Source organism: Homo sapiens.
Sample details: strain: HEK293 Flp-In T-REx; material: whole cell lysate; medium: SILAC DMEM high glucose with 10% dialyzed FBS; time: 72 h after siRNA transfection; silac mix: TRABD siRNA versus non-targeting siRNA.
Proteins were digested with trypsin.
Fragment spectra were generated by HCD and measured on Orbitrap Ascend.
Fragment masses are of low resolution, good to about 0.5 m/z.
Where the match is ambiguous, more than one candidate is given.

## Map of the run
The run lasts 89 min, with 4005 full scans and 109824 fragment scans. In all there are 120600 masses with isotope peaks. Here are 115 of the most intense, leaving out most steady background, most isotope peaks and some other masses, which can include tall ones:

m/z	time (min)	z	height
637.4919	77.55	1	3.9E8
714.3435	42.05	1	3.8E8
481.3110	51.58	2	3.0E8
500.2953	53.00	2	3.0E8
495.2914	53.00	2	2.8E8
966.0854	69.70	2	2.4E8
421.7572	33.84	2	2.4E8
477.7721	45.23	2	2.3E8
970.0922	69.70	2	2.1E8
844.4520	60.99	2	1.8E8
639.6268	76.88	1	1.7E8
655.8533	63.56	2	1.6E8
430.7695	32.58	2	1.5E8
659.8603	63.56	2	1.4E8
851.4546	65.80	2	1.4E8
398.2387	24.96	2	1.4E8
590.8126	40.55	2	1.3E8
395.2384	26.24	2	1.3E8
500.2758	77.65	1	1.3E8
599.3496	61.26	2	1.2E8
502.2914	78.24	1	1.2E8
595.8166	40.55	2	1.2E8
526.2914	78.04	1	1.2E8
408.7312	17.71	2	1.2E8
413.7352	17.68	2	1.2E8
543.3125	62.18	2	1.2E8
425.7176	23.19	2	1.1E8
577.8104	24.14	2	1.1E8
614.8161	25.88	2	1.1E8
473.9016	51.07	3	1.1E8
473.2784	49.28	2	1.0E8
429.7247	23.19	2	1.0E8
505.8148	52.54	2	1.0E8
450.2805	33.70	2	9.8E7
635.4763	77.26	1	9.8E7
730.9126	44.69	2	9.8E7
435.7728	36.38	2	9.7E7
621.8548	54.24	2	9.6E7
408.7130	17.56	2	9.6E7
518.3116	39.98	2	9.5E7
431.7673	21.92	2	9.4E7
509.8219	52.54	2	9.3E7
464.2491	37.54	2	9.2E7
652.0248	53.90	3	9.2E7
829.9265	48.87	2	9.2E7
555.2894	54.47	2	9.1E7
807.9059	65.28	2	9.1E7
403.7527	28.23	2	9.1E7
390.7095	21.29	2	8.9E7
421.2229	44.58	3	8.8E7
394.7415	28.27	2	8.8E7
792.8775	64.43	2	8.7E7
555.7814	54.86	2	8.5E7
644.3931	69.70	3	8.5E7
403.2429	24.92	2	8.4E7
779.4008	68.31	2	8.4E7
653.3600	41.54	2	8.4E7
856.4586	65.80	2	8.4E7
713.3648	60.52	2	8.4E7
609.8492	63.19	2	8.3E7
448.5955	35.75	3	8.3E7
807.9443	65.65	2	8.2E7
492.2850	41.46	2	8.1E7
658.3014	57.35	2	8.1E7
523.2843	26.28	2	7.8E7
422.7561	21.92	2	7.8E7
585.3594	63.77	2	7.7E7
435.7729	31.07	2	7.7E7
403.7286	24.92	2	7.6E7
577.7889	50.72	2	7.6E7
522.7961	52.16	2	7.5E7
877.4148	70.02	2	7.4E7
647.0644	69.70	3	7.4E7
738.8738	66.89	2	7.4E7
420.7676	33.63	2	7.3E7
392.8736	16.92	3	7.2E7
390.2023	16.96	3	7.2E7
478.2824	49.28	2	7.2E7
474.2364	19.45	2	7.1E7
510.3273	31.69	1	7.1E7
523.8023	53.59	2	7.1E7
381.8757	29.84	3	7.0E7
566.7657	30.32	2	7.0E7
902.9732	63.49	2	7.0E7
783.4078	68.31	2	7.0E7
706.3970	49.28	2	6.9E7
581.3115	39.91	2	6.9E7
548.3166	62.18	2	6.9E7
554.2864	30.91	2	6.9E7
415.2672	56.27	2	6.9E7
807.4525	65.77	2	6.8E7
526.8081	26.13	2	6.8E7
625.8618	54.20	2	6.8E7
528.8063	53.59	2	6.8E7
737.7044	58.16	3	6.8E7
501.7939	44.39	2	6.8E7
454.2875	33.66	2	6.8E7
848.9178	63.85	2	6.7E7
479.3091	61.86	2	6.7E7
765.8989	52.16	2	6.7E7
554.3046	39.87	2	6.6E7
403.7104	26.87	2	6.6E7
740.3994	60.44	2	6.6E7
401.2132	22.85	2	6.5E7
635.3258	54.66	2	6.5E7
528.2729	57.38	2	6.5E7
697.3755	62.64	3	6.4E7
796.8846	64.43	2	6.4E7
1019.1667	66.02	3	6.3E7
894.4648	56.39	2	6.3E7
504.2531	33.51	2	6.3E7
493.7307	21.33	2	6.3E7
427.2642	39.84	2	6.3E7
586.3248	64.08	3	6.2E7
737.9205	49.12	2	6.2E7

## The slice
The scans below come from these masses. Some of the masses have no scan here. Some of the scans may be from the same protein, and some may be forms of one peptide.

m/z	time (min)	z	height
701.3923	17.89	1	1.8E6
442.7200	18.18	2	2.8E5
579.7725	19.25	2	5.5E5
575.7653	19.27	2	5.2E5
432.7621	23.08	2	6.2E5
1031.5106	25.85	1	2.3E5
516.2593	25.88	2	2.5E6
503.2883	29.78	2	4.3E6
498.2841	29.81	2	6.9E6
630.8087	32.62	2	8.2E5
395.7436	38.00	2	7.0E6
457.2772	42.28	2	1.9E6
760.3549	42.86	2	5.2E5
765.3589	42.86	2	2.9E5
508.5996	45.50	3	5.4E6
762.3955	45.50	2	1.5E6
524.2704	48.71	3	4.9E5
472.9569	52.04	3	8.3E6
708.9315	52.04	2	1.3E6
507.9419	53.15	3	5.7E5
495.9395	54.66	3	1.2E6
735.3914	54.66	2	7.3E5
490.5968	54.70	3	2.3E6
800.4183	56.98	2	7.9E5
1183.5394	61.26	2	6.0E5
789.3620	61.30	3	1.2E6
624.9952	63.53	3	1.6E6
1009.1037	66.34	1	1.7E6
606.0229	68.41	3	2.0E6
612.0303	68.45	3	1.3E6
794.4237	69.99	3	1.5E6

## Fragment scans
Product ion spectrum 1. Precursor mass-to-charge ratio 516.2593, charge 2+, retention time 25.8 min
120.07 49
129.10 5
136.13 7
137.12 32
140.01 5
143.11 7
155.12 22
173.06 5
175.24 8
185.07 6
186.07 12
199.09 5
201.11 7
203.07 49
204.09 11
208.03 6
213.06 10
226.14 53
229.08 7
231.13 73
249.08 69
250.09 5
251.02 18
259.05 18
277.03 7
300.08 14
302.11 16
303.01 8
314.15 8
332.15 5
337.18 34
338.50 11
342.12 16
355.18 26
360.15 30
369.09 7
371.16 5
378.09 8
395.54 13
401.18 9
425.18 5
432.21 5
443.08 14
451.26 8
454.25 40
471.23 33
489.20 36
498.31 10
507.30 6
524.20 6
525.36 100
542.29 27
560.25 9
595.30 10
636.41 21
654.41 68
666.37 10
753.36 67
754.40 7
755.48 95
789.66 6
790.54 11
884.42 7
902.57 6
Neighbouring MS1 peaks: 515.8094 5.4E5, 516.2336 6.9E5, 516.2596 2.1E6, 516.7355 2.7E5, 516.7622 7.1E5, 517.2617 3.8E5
ID: EFTEAVEAK(+8) [almost certain]
From: Prohibitin 1 (PHB1, P35232)
Ion assignments:
525.36: y5
755.48: y7
249.08: a2
654.41: y6
226.14: y2
120.07: immonium F
454.25: y4
489.20: b4-H2O
337.18: y3-H2O
137.12: y1-H2O
360.15: b3-H2O
355.18: y3
155.12: y1
636.41: y6-H2O
259.05: b2-H2O
560.25: b5-H2O
378.09: b3
277.03: b2
884.42: y8-H2O
902.57: y8

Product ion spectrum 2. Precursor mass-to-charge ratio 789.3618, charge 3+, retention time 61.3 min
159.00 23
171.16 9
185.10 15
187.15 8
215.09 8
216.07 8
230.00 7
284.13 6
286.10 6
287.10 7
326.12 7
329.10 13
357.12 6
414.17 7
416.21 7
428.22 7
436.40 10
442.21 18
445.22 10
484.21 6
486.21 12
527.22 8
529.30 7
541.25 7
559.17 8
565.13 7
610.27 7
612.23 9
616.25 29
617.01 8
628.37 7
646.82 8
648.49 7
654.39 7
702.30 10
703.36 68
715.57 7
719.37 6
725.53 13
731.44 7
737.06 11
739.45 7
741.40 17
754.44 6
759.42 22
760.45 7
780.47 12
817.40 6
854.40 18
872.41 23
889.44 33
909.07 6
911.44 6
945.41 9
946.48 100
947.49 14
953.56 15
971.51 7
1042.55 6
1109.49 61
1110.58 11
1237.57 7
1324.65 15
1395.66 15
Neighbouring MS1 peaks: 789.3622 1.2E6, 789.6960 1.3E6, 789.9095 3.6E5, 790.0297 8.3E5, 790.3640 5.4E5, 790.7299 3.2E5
ID: LTESPC(cam)ALVASQYGWSGNMER(+10) [almost certain]
From: Endoplasmin (HSP90B1, P14625)
Ion assignments:
946.48: y8
703.36: y6
1109.49: y9
889.44: y7
616.25: y5
159.00: immonium W
872.41: b8 or y7-NH3
759.42: b7
854.40: b8-H2O
741.40: b7-H2O
1324.65: y11
953.56: b9-H2O
1395.66: y12
185.10: y1
947.49: y8 M+1
1110.58: y9 M+1
445.22: y3
187.15: a2
215.09: b2
559.17: y4
760.45: b7 M+1
610.27: y10-H2O++
971.51: b9
428.22: y3-NH3
541.25: y4-H2O
731.44: a7
1237.57: y10
1042.55: b10

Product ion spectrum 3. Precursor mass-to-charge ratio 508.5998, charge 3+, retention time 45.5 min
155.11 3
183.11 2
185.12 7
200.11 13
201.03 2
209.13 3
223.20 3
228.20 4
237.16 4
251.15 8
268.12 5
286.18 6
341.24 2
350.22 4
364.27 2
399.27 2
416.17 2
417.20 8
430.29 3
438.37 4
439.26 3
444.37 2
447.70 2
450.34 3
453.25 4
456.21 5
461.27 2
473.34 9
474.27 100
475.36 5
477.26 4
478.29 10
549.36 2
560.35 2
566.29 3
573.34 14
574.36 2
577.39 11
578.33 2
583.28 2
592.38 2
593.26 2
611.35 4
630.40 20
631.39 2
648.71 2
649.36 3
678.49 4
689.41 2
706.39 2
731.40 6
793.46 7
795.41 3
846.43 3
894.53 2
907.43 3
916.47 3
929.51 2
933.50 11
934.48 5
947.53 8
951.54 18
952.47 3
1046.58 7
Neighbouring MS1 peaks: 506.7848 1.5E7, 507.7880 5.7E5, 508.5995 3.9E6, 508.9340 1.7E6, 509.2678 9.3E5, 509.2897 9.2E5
ID: NLLHVTDTGVGMTR(+10) [almost certain]
From: Endoplasmin (HSP90B1, P14625)
Ion assignments:
474.27: y4
630.40: y6
951.54: b9
573.34: y5
200.11: a2
933.50: b9-H2O
577.39: b5
478.29: b4
947.53: y9
417.20: y3
793.46: b7
1046.58: y10
185.12: y1
731.40: y7
286.18: y2
475.36: y4 M+1
678.49: b6
228.20: b2
846.43: y8
209.13: y3++
450.34: a4
952.47: b9 M+1
592.38: y11++
341.24: b3
461.27: b4-NH3
631.39: y6 M+1
574.36: y5 M+1
399.27: y3-H2O
929.51: y9-H2O
894.53: b8
578.33: b5 M+1

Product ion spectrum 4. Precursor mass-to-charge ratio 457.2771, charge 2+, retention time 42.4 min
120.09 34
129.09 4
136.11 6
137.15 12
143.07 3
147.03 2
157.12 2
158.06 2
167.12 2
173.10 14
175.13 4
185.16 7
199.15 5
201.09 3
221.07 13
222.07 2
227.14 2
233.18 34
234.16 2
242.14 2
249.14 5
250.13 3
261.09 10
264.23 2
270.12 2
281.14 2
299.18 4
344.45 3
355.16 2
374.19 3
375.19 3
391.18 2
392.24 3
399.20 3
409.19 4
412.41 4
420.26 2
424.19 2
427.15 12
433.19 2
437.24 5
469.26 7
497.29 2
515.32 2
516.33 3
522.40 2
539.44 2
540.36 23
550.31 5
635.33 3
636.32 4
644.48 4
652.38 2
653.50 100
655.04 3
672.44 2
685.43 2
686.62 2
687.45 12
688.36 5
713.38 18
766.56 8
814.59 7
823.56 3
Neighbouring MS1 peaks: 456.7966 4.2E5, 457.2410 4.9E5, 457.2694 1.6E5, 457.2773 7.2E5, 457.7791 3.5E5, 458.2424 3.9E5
ID: FILIQNR(+10) [almost certain]
From: AP-2 complex subunit sigma (AP2S1, P53680)
Ion assignments:
653.50: y5
233.18: a2
540.36: y4
427.15: y3
261.09: b2
766.56: y6
185.16: y1
469.26: b4-H2O
299.18: y2
374.19: b3
167.12: y1-H2O

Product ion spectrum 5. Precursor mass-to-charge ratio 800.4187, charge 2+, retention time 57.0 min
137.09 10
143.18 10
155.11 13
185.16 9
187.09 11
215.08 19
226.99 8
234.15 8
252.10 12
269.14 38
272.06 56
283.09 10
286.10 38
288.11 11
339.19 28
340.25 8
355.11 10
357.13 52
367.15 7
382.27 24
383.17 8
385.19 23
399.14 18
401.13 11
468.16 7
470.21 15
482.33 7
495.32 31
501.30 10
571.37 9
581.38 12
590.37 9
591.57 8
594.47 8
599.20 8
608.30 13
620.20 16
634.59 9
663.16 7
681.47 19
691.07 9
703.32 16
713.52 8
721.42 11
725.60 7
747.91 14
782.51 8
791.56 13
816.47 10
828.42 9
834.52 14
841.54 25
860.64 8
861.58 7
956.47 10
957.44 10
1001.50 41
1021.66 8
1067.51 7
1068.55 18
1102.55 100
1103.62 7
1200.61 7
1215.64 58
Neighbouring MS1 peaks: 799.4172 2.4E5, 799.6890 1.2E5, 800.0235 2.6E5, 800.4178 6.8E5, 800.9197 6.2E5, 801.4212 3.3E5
ID: VDGLLTC(cam)C(cam)SVLINK(+8) [almost certain]
From: N(G),N(G)-dimethylarginine dimethylaminohydrolase 1 (DDAH1, O94760)
Ion assignments:
1102.55: y9
1215.64: y10
272.06: b3
357.13: a4
1001.50: y8
269.14: y2
495.32: y4
841.54: y7
382.27: y3
385.19: b4
215.08: b2
681.47: y6
470.21: a5
155.11: y1
608.30: y10++
791.56: parent-H2O++
252.10: y2-NH3
581.38: b6-H2O
187.09: a2
137.09: y1-H2O
501.30: y8++
571.37: a6
383.17: y3 M+1
599.20: b6
594.47: y5
1103.62: y9 M+1
1200.61: b11-H2O
367.15: b4-H2O

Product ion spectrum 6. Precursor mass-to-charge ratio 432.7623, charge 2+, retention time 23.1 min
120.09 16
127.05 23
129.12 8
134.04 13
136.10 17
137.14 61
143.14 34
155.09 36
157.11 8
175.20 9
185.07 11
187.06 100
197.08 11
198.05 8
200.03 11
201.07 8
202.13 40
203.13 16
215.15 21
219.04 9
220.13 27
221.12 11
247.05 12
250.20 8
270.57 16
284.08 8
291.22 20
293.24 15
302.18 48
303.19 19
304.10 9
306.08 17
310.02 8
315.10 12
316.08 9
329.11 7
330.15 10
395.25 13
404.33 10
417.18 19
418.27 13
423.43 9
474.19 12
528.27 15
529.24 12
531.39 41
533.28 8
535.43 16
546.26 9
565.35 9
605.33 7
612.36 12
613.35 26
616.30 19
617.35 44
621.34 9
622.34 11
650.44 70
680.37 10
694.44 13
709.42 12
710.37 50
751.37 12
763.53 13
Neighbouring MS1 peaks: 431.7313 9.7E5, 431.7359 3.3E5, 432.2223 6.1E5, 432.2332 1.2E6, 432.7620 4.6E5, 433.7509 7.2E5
ID: TLDMIK(+8)K(+8) [almost certain]
From: Endoplasmin (HSP90B1, P14625) (or a close relative)
Ion assignments:
187.06: a2
650.44: y5
137.14: y1-H2O
710.37: b6
302.18: a3
155.09: y1
215.15: b2
291.22: y2
535.43: y4
763.53: y6
197.08: b2-H2O
330.15: b3
404.33: y3

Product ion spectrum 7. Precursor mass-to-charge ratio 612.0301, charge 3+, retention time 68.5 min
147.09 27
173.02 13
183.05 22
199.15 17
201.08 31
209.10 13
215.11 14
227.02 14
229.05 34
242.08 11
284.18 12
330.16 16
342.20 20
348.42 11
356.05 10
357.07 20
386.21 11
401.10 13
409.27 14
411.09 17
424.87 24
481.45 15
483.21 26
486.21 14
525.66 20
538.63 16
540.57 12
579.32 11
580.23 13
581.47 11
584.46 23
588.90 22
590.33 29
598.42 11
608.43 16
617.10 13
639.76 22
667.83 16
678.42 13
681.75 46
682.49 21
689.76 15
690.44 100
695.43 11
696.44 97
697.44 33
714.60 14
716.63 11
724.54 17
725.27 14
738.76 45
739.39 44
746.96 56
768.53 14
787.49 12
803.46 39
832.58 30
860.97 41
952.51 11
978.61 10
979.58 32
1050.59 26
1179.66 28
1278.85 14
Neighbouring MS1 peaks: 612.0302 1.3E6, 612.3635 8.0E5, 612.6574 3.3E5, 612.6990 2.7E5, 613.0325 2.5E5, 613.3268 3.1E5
ID: LDLITVEAFK(+8)PILSTR(+10) [almost certain]
From: Proteasome assembly chaperone 1 (PSMG1, O95456)
Ion assignments:
690.44: y12++
696.44: y6
746.96: y13++
860.97: y15++
803.46: y14++
229.05: b2
697.44: y6 M+1
979.58: y8
201.08: a2
832.58: y7
590.33: y10++
1179.66: y10
1050.59: y9
639.76: y11++
525.66: y9++
342.20: b3
481.45: y8-H2O++
1278.85: y11
486.21: y4
678.42: y6-H2O

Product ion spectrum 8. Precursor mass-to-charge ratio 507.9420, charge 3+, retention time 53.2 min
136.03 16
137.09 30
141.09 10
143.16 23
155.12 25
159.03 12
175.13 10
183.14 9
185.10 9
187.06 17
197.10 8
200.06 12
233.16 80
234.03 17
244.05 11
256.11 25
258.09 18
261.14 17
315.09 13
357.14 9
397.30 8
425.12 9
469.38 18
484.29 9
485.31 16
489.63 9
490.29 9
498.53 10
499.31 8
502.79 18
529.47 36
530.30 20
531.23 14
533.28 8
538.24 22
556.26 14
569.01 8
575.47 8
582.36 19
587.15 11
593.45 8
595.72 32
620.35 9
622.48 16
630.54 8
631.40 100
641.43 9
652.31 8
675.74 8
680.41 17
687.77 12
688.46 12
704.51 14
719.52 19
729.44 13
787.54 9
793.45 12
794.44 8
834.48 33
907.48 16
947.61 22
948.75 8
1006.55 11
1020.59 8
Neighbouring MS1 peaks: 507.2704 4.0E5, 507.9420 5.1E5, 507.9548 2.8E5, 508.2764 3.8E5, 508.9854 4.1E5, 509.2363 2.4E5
ID: FIADQLDHLNVTK(+8) [almost certain]
From: Large ribosomal subunit protein mL63 (MRPL57, Q9BQC6)
Ion assignments:
631.40: y11++
233.16: a2
529.47: y9-H2O++
834.48: y7
595.72: y10++
137.09: y1-H2O
256.11: y2
155.12: y1
947.61: y8
538.24: y9++
582.36: y5
719.52: y6
469.38: y4
261.14: b2
575.47: b10-H2O++ or b5
948.75: y8 M+1

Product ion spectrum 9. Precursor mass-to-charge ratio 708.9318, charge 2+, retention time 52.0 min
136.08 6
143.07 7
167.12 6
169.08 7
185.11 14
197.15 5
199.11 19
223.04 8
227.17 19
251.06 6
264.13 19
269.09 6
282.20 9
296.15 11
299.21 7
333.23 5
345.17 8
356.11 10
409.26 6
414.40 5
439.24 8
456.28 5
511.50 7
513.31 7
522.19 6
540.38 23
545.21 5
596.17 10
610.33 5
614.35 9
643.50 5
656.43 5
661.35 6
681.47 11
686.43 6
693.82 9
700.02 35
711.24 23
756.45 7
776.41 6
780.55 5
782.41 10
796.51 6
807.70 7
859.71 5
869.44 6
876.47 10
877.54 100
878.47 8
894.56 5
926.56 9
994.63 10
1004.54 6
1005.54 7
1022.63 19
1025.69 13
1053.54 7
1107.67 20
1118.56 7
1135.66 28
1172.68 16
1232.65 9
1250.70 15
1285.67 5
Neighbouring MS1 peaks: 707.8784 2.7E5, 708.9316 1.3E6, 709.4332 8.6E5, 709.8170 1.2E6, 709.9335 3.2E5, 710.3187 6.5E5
ID: ILFR(+10)PVASQLPR(+10) [almost certain]
From: Prohibitin 1 (PHB1, P35232)
Ion assignments:
877.54: y8
700.02: parent-H2O++
1135.66: b10
540.38: b4
1107.67: a10
1022.63: b9
199.11: a2
264.13: y2-H2O
227.17: b2
1172.68: y10-H2O
185.11: y1
1025.69: y9-H2O
681.47: y6
596.17: y10++
356.11: b3-H2O
994.63: a9
876.47: b8-H2O
282.20: y2
1232.65: b11
878.47: y8 M+1
1005.54: b9-NH3
167.12: y1-H2O
1004.54: b9-H2O
894.56: b8
610.33: y5
780.55: y7

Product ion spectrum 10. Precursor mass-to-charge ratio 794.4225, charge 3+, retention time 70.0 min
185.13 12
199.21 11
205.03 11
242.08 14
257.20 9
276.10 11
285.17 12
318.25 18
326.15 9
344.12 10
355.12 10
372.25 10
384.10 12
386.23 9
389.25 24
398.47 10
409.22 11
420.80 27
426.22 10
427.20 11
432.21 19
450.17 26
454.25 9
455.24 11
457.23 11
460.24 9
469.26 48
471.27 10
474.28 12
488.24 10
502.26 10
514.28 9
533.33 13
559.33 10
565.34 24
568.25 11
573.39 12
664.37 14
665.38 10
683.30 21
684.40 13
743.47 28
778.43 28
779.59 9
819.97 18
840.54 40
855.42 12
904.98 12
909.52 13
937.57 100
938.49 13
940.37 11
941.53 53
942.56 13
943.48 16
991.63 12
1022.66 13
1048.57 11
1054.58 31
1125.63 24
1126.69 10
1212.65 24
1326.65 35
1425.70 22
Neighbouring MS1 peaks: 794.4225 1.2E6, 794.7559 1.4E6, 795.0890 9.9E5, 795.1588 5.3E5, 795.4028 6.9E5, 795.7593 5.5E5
ID: FGLALAVAGGVVNSALYNVDAGHR(+10) [almost certain]
From: Prohibitin 1 (PHB1, P35232)
Ion assignments:
941.53: y8
1326.65: y12
1054.58: y9
743.47: b8
778.43: y7
450.17: y4
565.34: y5
1212.65: y11
389.25: b4
1125.63: y10
1425.70: y13
819.97: y16++
318.25: b3
664.37: y6
942.56: y8 M+1
185.13: y1
904.98: y18++
573.39: b6
855.42: y17++
205.03: b2
502.26: b5
1126.69: y10 M+1
471.27: y8++
779.59: y7 M+1

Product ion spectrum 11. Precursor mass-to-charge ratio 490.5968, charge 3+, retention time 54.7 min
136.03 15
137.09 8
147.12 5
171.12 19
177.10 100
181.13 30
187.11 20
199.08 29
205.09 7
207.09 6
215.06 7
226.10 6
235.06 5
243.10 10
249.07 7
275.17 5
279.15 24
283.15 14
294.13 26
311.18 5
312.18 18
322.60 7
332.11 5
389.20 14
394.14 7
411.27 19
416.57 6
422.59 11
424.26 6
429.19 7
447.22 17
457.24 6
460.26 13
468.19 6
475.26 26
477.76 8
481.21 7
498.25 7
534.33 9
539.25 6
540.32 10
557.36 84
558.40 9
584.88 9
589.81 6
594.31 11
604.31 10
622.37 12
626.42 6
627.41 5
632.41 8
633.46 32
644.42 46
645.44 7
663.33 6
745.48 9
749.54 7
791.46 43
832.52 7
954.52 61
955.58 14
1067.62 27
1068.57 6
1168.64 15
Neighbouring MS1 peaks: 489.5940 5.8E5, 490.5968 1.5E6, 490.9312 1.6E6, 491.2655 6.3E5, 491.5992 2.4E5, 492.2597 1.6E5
ID: GFPTIYFSPANKK [almost certain]
From: Protein disulfide-isomerase A3 (PDIA3, P30101)
Ion assignments:
177.10: a2
557.36: y5
954.52: y8
644.42: y6
791.46: y7
633.46: y11++
1067.62: y9
279.15: y5++
187.11: b2-H2O
136.03: immonium Y
1168.64: y10
389.20: y3
955.58: y8 M+1
460.26: y4
422.59: y11+++
540.32: y5-NH3
584.88: y10++
558.40: y5 M+1
534.33: y9++
477.76: y8++
205.09: b2
645.44: y6 M+1
498.25: b5-H2O
322.60: y6++
457.24: b8++
539.25: y5-H2O
626.42: y6-H2O
1068.57: y9 M+1
275.17: y2
147.12: y1

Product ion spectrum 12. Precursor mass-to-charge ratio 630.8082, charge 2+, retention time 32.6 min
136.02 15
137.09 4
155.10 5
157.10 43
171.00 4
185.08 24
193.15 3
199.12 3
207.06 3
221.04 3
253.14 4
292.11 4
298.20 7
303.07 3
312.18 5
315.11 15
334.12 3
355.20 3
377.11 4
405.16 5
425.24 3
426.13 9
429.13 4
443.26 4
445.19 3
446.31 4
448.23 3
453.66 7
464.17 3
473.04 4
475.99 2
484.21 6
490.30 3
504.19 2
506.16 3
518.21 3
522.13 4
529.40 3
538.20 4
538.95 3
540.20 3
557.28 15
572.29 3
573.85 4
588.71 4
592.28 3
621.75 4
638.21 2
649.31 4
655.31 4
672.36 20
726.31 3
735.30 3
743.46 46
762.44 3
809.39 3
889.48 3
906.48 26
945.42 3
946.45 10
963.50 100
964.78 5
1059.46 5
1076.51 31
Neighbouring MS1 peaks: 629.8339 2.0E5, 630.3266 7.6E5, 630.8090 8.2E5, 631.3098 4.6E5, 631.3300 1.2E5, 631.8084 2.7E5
ID: ALLGYADNQC(cam)K(+8) [almost certain]
From: Isoform 2 of Glyoxalase domain-containing protein 4 (GLOD4, Q9HC38-2) (or a close relative)
Ion assignments:
963.50: y8
743.46: y6
157.10: a2
1076.51: y9
906.48: y7
185.08: b2
672.36: y5
557.28: y4
315.11: y2
136.02: immonium Y
946.45: b9
426.13: y3-NH3
155.10: y1
1059.46: y9-NH3
443.26: y3
655.31: y5-NH3
726.31: y6-NH3
355.20: b4
945.42: y8-H2O
425.24: y3-H2O
518.21: b5
540.20: y4-NH3

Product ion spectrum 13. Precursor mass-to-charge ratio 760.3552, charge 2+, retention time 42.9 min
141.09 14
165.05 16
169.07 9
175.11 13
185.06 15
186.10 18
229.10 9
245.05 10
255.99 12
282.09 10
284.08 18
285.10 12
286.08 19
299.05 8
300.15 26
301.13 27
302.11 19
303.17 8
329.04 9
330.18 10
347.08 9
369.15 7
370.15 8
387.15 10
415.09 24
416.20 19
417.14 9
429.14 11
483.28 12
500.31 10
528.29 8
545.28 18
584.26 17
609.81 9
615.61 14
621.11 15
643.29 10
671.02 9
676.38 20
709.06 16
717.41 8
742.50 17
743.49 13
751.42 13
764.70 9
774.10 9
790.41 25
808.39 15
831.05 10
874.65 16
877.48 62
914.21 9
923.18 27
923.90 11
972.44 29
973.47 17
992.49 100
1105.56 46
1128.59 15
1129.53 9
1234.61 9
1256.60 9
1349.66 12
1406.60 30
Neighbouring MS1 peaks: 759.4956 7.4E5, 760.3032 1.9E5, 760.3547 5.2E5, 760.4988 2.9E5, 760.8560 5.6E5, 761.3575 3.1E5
ID: IGDELDSNMELQR [almost certain]
From: Apoptosis regulator BAX (BAX, Q07812)
Ion assignments:
992.49: y8
877.48: y7
1105.56: y9
1406.60: y12
790.41: y6
415.09: b4
676.38: y5
286.08: b3
545.28: y4
751.42: parent-H2O++
175.11: y1
1349.66: y11
387.15: a4
643.29: b6
500.31: a5
1234.61: y10
528.29: b5
303.17: y2

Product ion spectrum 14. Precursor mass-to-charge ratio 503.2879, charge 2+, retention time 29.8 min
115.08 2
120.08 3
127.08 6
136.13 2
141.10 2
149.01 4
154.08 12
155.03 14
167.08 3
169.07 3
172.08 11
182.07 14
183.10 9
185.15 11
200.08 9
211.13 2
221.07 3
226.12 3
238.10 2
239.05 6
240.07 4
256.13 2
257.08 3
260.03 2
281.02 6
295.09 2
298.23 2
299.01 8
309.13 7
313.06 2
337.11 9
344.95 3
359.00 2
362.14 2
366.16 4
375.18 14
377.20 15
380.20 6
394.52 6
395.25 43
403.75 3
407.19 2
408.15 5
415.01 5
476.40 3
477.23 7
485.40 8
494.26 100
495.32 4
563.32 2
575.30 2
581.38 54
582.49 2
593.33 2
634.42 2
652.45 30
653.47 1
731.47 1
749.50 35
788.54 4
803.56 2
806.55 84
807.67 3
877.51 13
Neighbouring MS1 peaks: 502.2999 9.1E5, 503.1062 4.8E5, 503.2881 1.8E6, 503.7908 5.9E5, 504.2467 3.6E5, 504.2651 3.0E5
ID: QAGPASVPLR(+10) [almost certain]
From: Protein disulfide-isomerase A3 (PDIA3, P30101)
Ion assignments:
806.55: y8
581.38: y5
395.25: y3
749.50: y7
652.45: y6
377.20: y3-H2O
375.18: y7++
182.07: b2-H2O
877.51: y9
185.15: y1
172.08: a2
337.11: b4-NH3
200.08: b2
477.23: y4-NH3
239.05: b3-H2O
408.15: b5-NH3
788.54: y8-H2O
257.08: b3
476.40: y4-H2O
403.75: y8++
807.67: y8 M+1
167.08: y1-H2O
634.42: y6-H2O
582.49: y5 M+1
298.23: y2
407.19: b5-H2O
593.33: b7-H2O
731.47: y7-H2O
653.47: y6 M+1

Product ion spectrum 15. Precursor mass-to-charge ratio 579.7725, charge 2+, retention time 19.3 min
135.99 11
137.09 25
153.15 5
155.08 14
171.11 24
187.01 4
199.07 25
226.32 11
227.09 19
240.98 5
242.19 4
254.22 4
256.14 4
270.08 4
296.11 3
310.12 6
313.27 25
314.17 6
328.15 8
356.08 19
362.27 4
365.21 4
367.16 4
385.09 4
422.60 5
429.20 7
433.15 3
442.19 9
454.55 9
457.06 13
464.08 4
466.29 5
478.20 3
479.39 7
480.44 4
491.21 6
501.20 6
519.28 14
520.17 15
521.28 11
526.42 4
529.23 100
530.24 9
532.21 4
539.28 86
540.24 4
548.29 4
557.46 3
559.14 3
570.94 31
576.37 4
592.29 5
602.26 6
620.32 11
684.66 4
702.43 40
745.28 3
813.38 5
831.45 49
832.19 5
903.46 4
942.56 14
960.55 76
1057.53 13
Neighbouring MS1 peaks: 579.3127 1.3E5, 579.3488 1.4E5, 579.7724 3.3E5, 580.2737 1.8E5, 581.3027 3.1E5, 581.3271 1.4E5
ID: TPEEYPESAK(+8) [almost certain]
From: N(G),N(G)-dimethylarginine dimethylaminohydrolase 1 (DDAH1, O94760)
Ion assignments:
529.23: y9++
539.28: y5
960.55: y8
831.45: y7
702.43: y6
570.94: parent-H2O++
199.07: b2
137.09: y1-H2O
313.27: y3
171.11: a2
942.56: y8-H2O
155.08: y1
457.06: b4
1057.53: y9
135.99: immonium Y
226.32: y2
620.32: b5
442.19: y4
328.15: b3
429.20: a4
602.26: b5-H2O
310.12: b3-H2O
592.29: a5
813.38: y7-H2O
540.24: y5 M+1

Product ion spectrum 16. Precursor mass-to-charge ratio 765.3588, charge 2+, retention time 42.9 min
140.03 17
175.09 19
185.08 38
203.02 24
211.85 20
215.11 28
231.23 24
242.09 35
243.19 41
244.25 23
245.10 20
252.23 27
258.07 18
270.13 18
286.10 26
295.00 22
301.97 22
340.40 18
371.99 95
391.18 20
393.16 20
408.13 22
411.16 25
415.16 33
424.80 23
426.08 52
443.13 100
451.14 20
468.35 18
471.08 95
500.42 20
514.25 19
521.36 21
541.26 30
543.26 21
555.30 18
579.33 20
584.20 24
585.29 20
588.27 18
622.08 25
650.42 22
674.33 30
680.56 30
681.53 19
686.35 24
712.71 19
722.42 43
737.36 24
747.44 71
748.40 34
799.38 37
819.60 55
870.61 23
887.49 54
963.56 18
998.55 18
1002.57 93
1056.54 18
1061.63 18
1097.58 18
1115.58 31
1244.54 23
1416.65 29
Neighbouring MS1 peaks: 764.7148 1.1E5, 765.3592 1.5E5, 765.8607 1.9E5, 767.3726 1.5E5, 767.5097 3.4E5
Relative to scan 13, the neutral mass is about 10.01 Da heavier. Shared peaks include that scan's b3 and b4. Shifted by that mass: that scan's y1 to 185.08, y4 to 555.30, y5 to 686.35, y7 to 887.49, y8 to 1002.57.
ID: IGDELDSNMELQR(+10) [almost certain]
From: Apoptosis regulator BAX (BAX, Q07812)
Ion assignments:
1002.57: y8
887.49: y7
426.08: y3
185.08: y1
415.16: b4
1115.58: y9
680.56: y11++
1416.65: y12
286.10: b3
686.35: y5
1244.54: y10
1097.58: y9-H2O
258.07: a3
555.30: y4

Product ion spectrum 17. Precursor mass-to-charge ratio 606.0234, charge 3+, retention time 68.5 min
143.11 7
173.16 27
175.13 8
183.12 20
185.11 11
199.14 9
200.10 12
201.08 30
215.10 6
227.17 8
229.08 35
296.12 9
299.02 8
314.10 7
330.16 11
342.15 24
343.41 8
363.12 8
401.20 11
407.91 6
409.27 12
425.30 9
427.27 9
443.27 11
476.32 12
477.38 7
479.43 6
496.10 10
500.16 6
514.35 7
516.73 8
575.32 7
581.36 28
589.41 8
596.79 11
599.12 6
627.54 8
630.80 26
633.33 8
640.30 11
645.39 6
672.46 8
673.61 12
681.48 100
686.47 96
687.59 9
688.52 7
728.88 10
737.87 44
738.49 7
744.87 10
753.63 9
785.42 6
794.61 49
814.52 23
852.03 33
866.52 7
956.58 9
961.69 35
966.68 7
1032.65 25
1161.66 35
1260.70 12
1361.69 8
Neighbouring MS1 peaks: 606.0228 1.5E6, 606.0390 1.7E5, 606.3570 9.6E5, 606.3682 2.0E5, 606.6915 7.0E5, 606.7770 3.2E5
Against scan 7, the neutral mass is about 18.02 Da lighter. Shared peaks include that scan's b2 and b3. Shifted by that mass, divided by the ion's charge: that scan's y7 to 814.52, y8 to 961.69, y9 to 1032.65, y9++ to 516.73, y10 to 1161.66.
ID: LDLITVEAFKPILSTR [almost certain]
From: Proteasome assembly chaperone 1 (PSMG1, O95456)
Ion assignments:
681.48: y12++
686.47: y6
794.61: y14++
737.87: y13++
961.69: y8
1161.66: y10
229.08: b2
852.03: y15++
201.08: a2
581.36: y10++
630.80: y11++
1032.65: y9
342.15: b3
814.52: y7
476.32: y4
1260.70: y11
427.27: a4
687.59: y6 M+1
1361.69: y12
672.46: y12-H2O++
516.73: y9++
589.41: y5
175.13: y1
363.12: y3
314.10: a3
407.91: y7++
785.42: y14-H2O++

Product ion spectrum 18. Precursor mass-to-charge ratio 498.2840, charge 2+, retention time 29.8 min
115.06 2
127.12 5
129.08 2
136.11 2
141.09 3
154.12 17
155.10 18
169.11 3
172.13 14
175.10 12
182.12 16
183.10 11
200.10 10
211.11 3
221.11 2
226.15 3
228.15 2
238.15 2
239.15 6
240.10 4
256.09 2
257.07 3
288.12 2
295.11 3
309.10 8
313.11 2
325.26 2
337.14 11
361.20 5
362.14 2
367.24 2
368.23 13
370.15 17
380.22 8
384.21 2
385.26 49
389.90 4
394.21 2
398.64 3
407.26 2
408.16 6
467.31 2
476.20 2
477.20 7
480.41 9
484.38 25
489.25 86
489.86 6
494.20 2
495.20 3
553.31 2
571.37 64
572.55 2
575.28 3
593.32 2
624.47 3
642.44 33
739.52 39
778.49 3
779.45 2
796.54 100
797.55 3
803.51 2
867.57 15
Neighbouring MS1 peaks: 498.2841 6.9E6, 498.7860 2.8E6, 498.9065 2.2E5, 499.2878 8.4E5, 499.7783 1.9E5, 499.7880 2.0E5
Compared with scan 14, this peptide measures about 10.01 Da lighter. Recurring here: that scan's b2 and b3. Shifted by that mass: that scan's y1 to 175.10, y3 to 385.26, y5 to 571.37, y6 to 642.44, y7 to 739.52.
ID: QAGPASVPLR [almost certain]
From: Protein disulfide-isomerase A3 (PDIA3, P30101)
Ion assignments:
796.54: y8
489.25: parent-H2O++
571.37: y5
385.26: y3
739.52: y7
642.44: y6
484.38: y4
370.15: y7++
182.12: b2-H2O
867.57: y9
172.13: a2
368.23: y3-NH3
175.10: y1
337.14: b4-NH3
200.10: b2
239.15: b3-H2O
408.16: b5-NH3
797.55: y8 M+1
257.07: b3
778.49: y8-H2O
495.20: b6-NH3
624.47: y6-H2O
593.32: b7-H2O
467.31: y4-NH3
494.20: b6-H2O
367.24: y3-H2O
553.31: y5-H2O
803.51: b9-H2O
572.55: y5 M+1
407.26: b5-H2O

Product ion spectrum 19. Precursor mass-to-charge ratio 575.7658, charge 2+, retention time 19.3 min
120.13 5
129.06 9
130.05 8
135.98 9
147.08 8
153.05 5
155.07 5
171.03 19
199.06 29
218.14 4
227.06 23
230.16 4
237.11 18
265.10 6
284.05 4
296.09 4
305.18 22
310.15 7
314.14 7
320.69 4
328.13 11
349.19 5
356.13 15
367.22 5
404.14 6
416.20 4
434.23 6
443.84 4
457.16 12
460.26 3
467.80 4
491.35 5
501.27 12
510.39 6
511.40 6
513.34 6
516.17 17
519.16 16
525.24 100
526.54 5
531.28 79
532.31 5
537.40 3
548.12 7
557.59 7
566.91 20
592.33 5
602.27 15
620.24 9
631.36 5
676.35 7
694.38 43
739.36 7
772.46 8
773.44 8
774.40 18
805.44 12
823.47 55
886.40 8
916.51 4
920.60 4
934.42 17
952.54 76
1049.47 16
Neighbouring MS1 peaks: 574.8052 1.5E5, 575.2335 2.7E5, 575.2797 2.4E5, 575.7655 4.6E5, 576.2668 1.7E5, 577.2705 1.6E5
Compared with scan 15, this peptide measures about 8.01 Da lighter. Recurring here: that scan's b2, b3, b4 and b5. Moved by the same mass: scan 15's y1 to 147.08, y2 to 218.14, y3 to 305.18, y4 to 434.23, y5 to 531.28.
ID: TPEEYPESAK [almost certain]
From: N(G),N(G)-dimethylarginine dimethylaminohydrolase 1 (DDAH1, O94760)
Ion assignments:
525.24: y9++
531.28: y5
952.54: y8
823.47: y7
694.38: y6
199.06: b2
305.18: y3
566.91: parent-H2O++
171.03: a2
934.42: y8-H2O
1049.47: y9
602.27: b5-H2O
805.44: y7-H2O
457.16: b4
328.13: b3
620.24: b5
129.06: y1-H2O
135.98: immonium Y
147.08: y1
310.15: b3-H2O
676.35: y6-H2O
513.34: y5-H2O
434.23: y4
592.33: a5
532.31: y5 M+1
416.20: y4-H2O
218.14: y2

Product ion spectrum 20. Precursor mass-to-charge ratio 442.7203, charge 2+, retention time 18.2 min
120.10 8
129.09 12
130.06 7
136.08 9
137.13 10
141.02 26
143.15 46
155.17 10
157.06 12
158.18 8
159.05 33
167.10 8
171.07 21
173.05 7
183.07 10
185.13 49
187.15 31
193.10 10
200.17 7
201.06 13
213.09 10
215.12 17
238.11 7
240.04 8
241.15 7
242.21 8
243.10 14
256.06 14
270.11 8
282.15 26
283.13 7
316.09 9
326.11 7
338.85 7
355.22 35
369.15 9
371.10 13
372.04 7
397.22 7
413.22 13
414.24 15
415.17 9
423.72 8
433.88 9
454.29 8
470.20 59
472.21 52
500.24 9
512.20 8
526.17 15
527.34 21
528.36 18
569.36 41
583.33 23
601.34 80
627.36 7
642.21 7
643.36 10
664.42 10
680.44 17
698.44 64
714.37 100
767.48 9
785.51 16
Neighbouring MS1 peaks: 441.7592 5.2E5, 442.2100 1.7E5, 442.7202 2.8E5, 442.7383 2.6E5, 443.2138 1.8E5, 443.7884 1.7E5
ID: GEEVDVAR(+10) [almost certain]
From: N(G),N(G)-dimethylarginine dimethylaminohydrolase 1 (DDAH1, O94760)
Ion assignments:
698.44: y6
470.20: y4
185.13: y1
569.36: y5
355.22: y3
159.05: a2
187.15: b2
414.24: y7++
256.06: y2
316.09: b3
433.88: parent-H2O++
167.10: y1-H2O
512.20: b5-H2O
397.22: b4-H2O
238.11: y2-H2O

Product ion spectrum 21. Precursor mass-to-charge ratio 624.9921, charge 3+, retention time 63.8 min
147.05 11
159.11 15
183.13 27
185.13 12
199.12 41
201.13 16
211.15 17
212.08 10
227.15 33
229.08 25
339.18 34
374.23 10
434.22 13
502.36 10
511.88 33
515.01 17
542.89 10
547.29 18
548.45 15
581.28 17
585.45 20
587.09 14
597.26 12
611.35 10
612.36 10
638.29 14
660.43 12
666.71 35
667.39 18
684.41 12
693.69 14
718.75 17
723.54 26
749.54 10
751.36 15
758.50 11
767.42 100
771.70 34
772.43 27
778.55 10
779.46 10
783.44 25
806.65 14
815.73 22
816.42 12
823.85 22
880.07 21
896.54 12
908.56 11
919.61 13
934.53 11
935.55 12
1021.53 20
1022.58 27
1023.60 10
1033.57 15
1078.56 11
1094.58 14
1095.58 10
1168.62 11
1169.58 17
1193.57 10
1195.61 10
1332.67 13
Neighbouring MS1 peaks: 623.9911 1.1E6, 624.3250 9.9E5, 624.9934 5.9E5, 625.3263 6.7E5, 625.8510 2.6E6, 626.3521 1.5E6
ID: LLLPGWC(cam)HLTVEDGPR(+10) [almost certain]
From: Neurochondrin (NCDN, Q9UBB6)
Ion assignments:
767.42: y13++
199.12: a2
339.18: y3
227.15: b2
511.88: y13+++
783.44: y7
823.85: y14++
718.75: y12++
1033.57: y9
159.11: immonium W
896.54: y8
185.13: y1
597.26: y10++
1193.57: y10

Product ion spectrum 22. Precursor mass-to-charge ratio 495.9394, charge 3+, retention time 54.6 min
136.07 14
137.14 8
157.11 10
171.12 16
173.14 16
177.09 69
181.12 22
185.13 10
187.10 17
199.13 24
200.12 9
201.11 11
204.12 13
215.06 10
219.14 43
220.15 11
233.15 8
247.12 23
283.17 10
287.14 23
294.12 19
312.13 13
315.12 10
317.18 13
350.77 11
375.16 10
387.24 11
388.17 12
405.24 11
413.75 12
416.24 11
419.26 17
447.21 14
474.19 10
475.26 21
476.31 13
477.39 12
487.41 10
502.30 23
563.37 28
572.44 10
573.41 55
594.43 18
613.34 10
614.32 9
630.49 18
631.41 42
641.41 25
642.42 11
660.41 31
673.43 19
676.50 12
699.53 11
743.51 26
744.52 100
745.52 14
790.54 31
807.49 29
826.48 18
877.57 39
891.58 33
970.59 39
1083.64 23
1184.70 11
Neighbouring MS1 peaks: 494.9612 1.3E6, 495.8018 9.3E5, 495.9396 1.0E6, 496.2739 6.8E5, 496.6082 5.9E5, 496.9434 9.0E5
Against scan 11, this peptide measures about 16.03 Da heavier. Shifted by that mass: that scan's y3 to 405.24, y4 to 476.31, y5 to 573.41, y6 to 660.41, y7 to 807.49.
ID: GFPTIYFSPANK(+8)K(+8) [almost certain]
From: Protein disulfide-isomerase A3 (PDIA3, P30101)
Ion assignments:
177.09: a2
573.41: y5
970.59: y8
660.41: y6
807.49: y7
641.41: y11++
1083.64: y9
826.48: b7
187.10: b2-H2O
136.07: immonium Y
476.31: y4
413.75: b7++
1184.70: y10
387.24: y3-H2O
405.24: y3

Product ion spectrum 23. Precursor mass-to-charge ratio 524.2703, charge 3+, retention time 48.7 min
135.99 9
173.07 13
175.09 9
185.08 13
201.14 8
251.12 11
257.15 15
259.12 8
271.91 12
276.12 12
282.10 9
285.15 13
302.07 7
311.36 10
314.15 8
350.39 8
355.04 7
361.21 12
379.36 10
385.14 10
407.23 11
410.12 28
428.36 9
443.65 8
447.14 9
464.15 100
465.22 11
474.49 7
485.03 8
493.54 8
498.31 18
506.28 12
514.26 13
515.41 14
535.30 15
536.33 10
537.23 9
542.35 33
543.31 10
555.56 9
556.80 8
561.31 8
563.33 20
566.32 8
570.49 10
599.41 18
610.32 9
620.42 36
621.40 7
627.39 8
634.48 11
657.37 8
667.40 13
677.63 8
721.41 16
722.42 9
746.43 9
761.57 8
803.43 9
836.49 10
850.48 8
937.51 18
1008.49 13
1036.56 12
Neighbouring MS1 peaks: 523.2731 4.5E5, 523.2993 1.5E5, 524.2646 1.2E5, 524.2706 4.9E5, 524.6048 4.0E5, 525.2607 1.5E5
ID: (cam)-NLLHVTDTGVGMTR [more likely than not]
From: Endoplasmin (HSP90B1, P14625), if the peptide is right
Ion assignments:
464.15: y4
620.42: y6
563.33: y5
937.51: y9
721.41: y7
535.30: b4
257.15: a2
1008.49: b9
285.15: b2
361.21: y7++
1036.56: y10
276.12: y2
407.23: y3
465.22: y4 M+1
634.48: b5
836.49: y8
175.09: y1
722.42: y7 M+1
259.12: y2-NH3
850.48: b7
621.40: y6 M+1

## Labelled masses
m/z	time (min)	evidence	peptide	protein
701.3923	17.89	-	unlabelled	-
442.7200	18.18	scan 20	GEEVDVAR(+10)	DDAH1
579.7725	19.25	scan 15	TPEEYPESAK(+8)	DDAH1
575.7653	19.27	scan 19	TPEEYPESAK	DDAH1
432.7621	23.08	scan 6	TLDMIK(+8)K(+8)	HSP90B1 (or a close relative)
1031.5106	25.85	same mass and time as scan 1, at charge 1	EFTEAVEAK(+8)	PHB1
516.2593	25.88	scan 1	EFTEAVEAK(+8)	PHB1
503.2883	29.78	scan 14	QAGPASVPLR(+10)	PDIA3
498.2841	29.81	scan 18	QAGPASVPLR	PDIA3
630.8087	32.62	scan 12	ALLGYADNQC(cam)K(+8)	GLOD4 (or a close relative)
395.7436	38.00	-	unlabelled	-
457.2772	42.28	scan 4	FILIQNR(+10)	AP2S1
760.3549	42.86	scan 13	IGDELDSNMELQR	BAX
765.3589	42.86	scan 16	IGDELDSNMELQR(+10)	BAX
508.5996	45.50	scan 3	NLLHVTDTGVGMTR(+10)	HSP90B1
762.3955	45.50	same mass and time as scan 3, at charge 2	NLLHVTDTGVGMTR(+10)	HSP90B1
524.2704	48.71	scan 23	(cam)-NLLHVTDTGVGMTR (uncertain)	HSP90B1, if the peptide is right
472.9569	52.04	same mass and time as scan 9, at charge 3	ILFR(+10)PVASQLPR(+10)	PHB1
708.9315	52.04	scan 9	ILFR(+10)PVASQLPR(+10)	PHB1
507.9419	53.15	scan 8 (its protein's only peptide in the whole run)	FIADQLDHLNVTK(+8)	MRPL57 (rests on one peptide)
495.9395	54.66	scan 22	GFPTIYFSPANK(+8)K(+8)	PDIA3
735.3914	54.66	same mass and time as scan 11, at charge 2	GFPTIYFSPANKK	PDIA3
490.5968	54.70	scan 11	GFPTIYFSPANKK	PDIA3
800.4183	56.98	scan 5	VDGLLTC(cam)C(cam)SVLINK(+8)	DDAH1
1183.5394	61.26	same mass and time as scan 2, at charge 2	LTESPC(cam)ALVASQYGWSGNMER(+10)	HSP90B1
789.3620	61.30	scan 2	LTESPC(cam)ALVASQYGWSGNMER(+10)	HSP90B1
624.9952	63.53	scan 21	LLLPGWC(cam)HLTVEDGPR(+10)	NCDN
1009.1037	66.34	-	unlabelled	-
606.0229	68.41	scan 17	LDLITVEAFKPILSTR	PSMG1
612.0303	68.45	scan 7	LDLITVEAFK(+8)PILSTR(+10)	PSMG1
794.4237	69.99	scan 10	FGLALAVAGGVVNSALYNVDAGHR(+10)	PHB1

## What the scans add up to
- Scans 1, 9 and 10: 3 peptides of Prohibitin 1 (PHB1, P35232). These scans cover residues 12-35, 94-105 and 178-186 of its 272 residues.
- Scans 2, 3 and 6: 3 peptides of Endoplasmin (HSP90B1, P14625). These scans cover residues 143-156, 468-474 and 640-660 of its 803 residues. 1 of the peptides could also come from a close relative. Scan 23 may belong here too.
- Scans 5, 15, 19 and 20: 3 peptides of N(G),N(G)-dimethylarginine dimethylaminohydrolase 1 (DDAH1, O94760). These scans cover residues 35-42, 238-247 and 268-281 of its 285 residues.
- Scans 11, 14, 18 and 22: 2 peptides of Protein disulfide-isomerase A3 (PDIA3, P30101). These scans cover residues 131-140 and 449-461 of its 505 residues.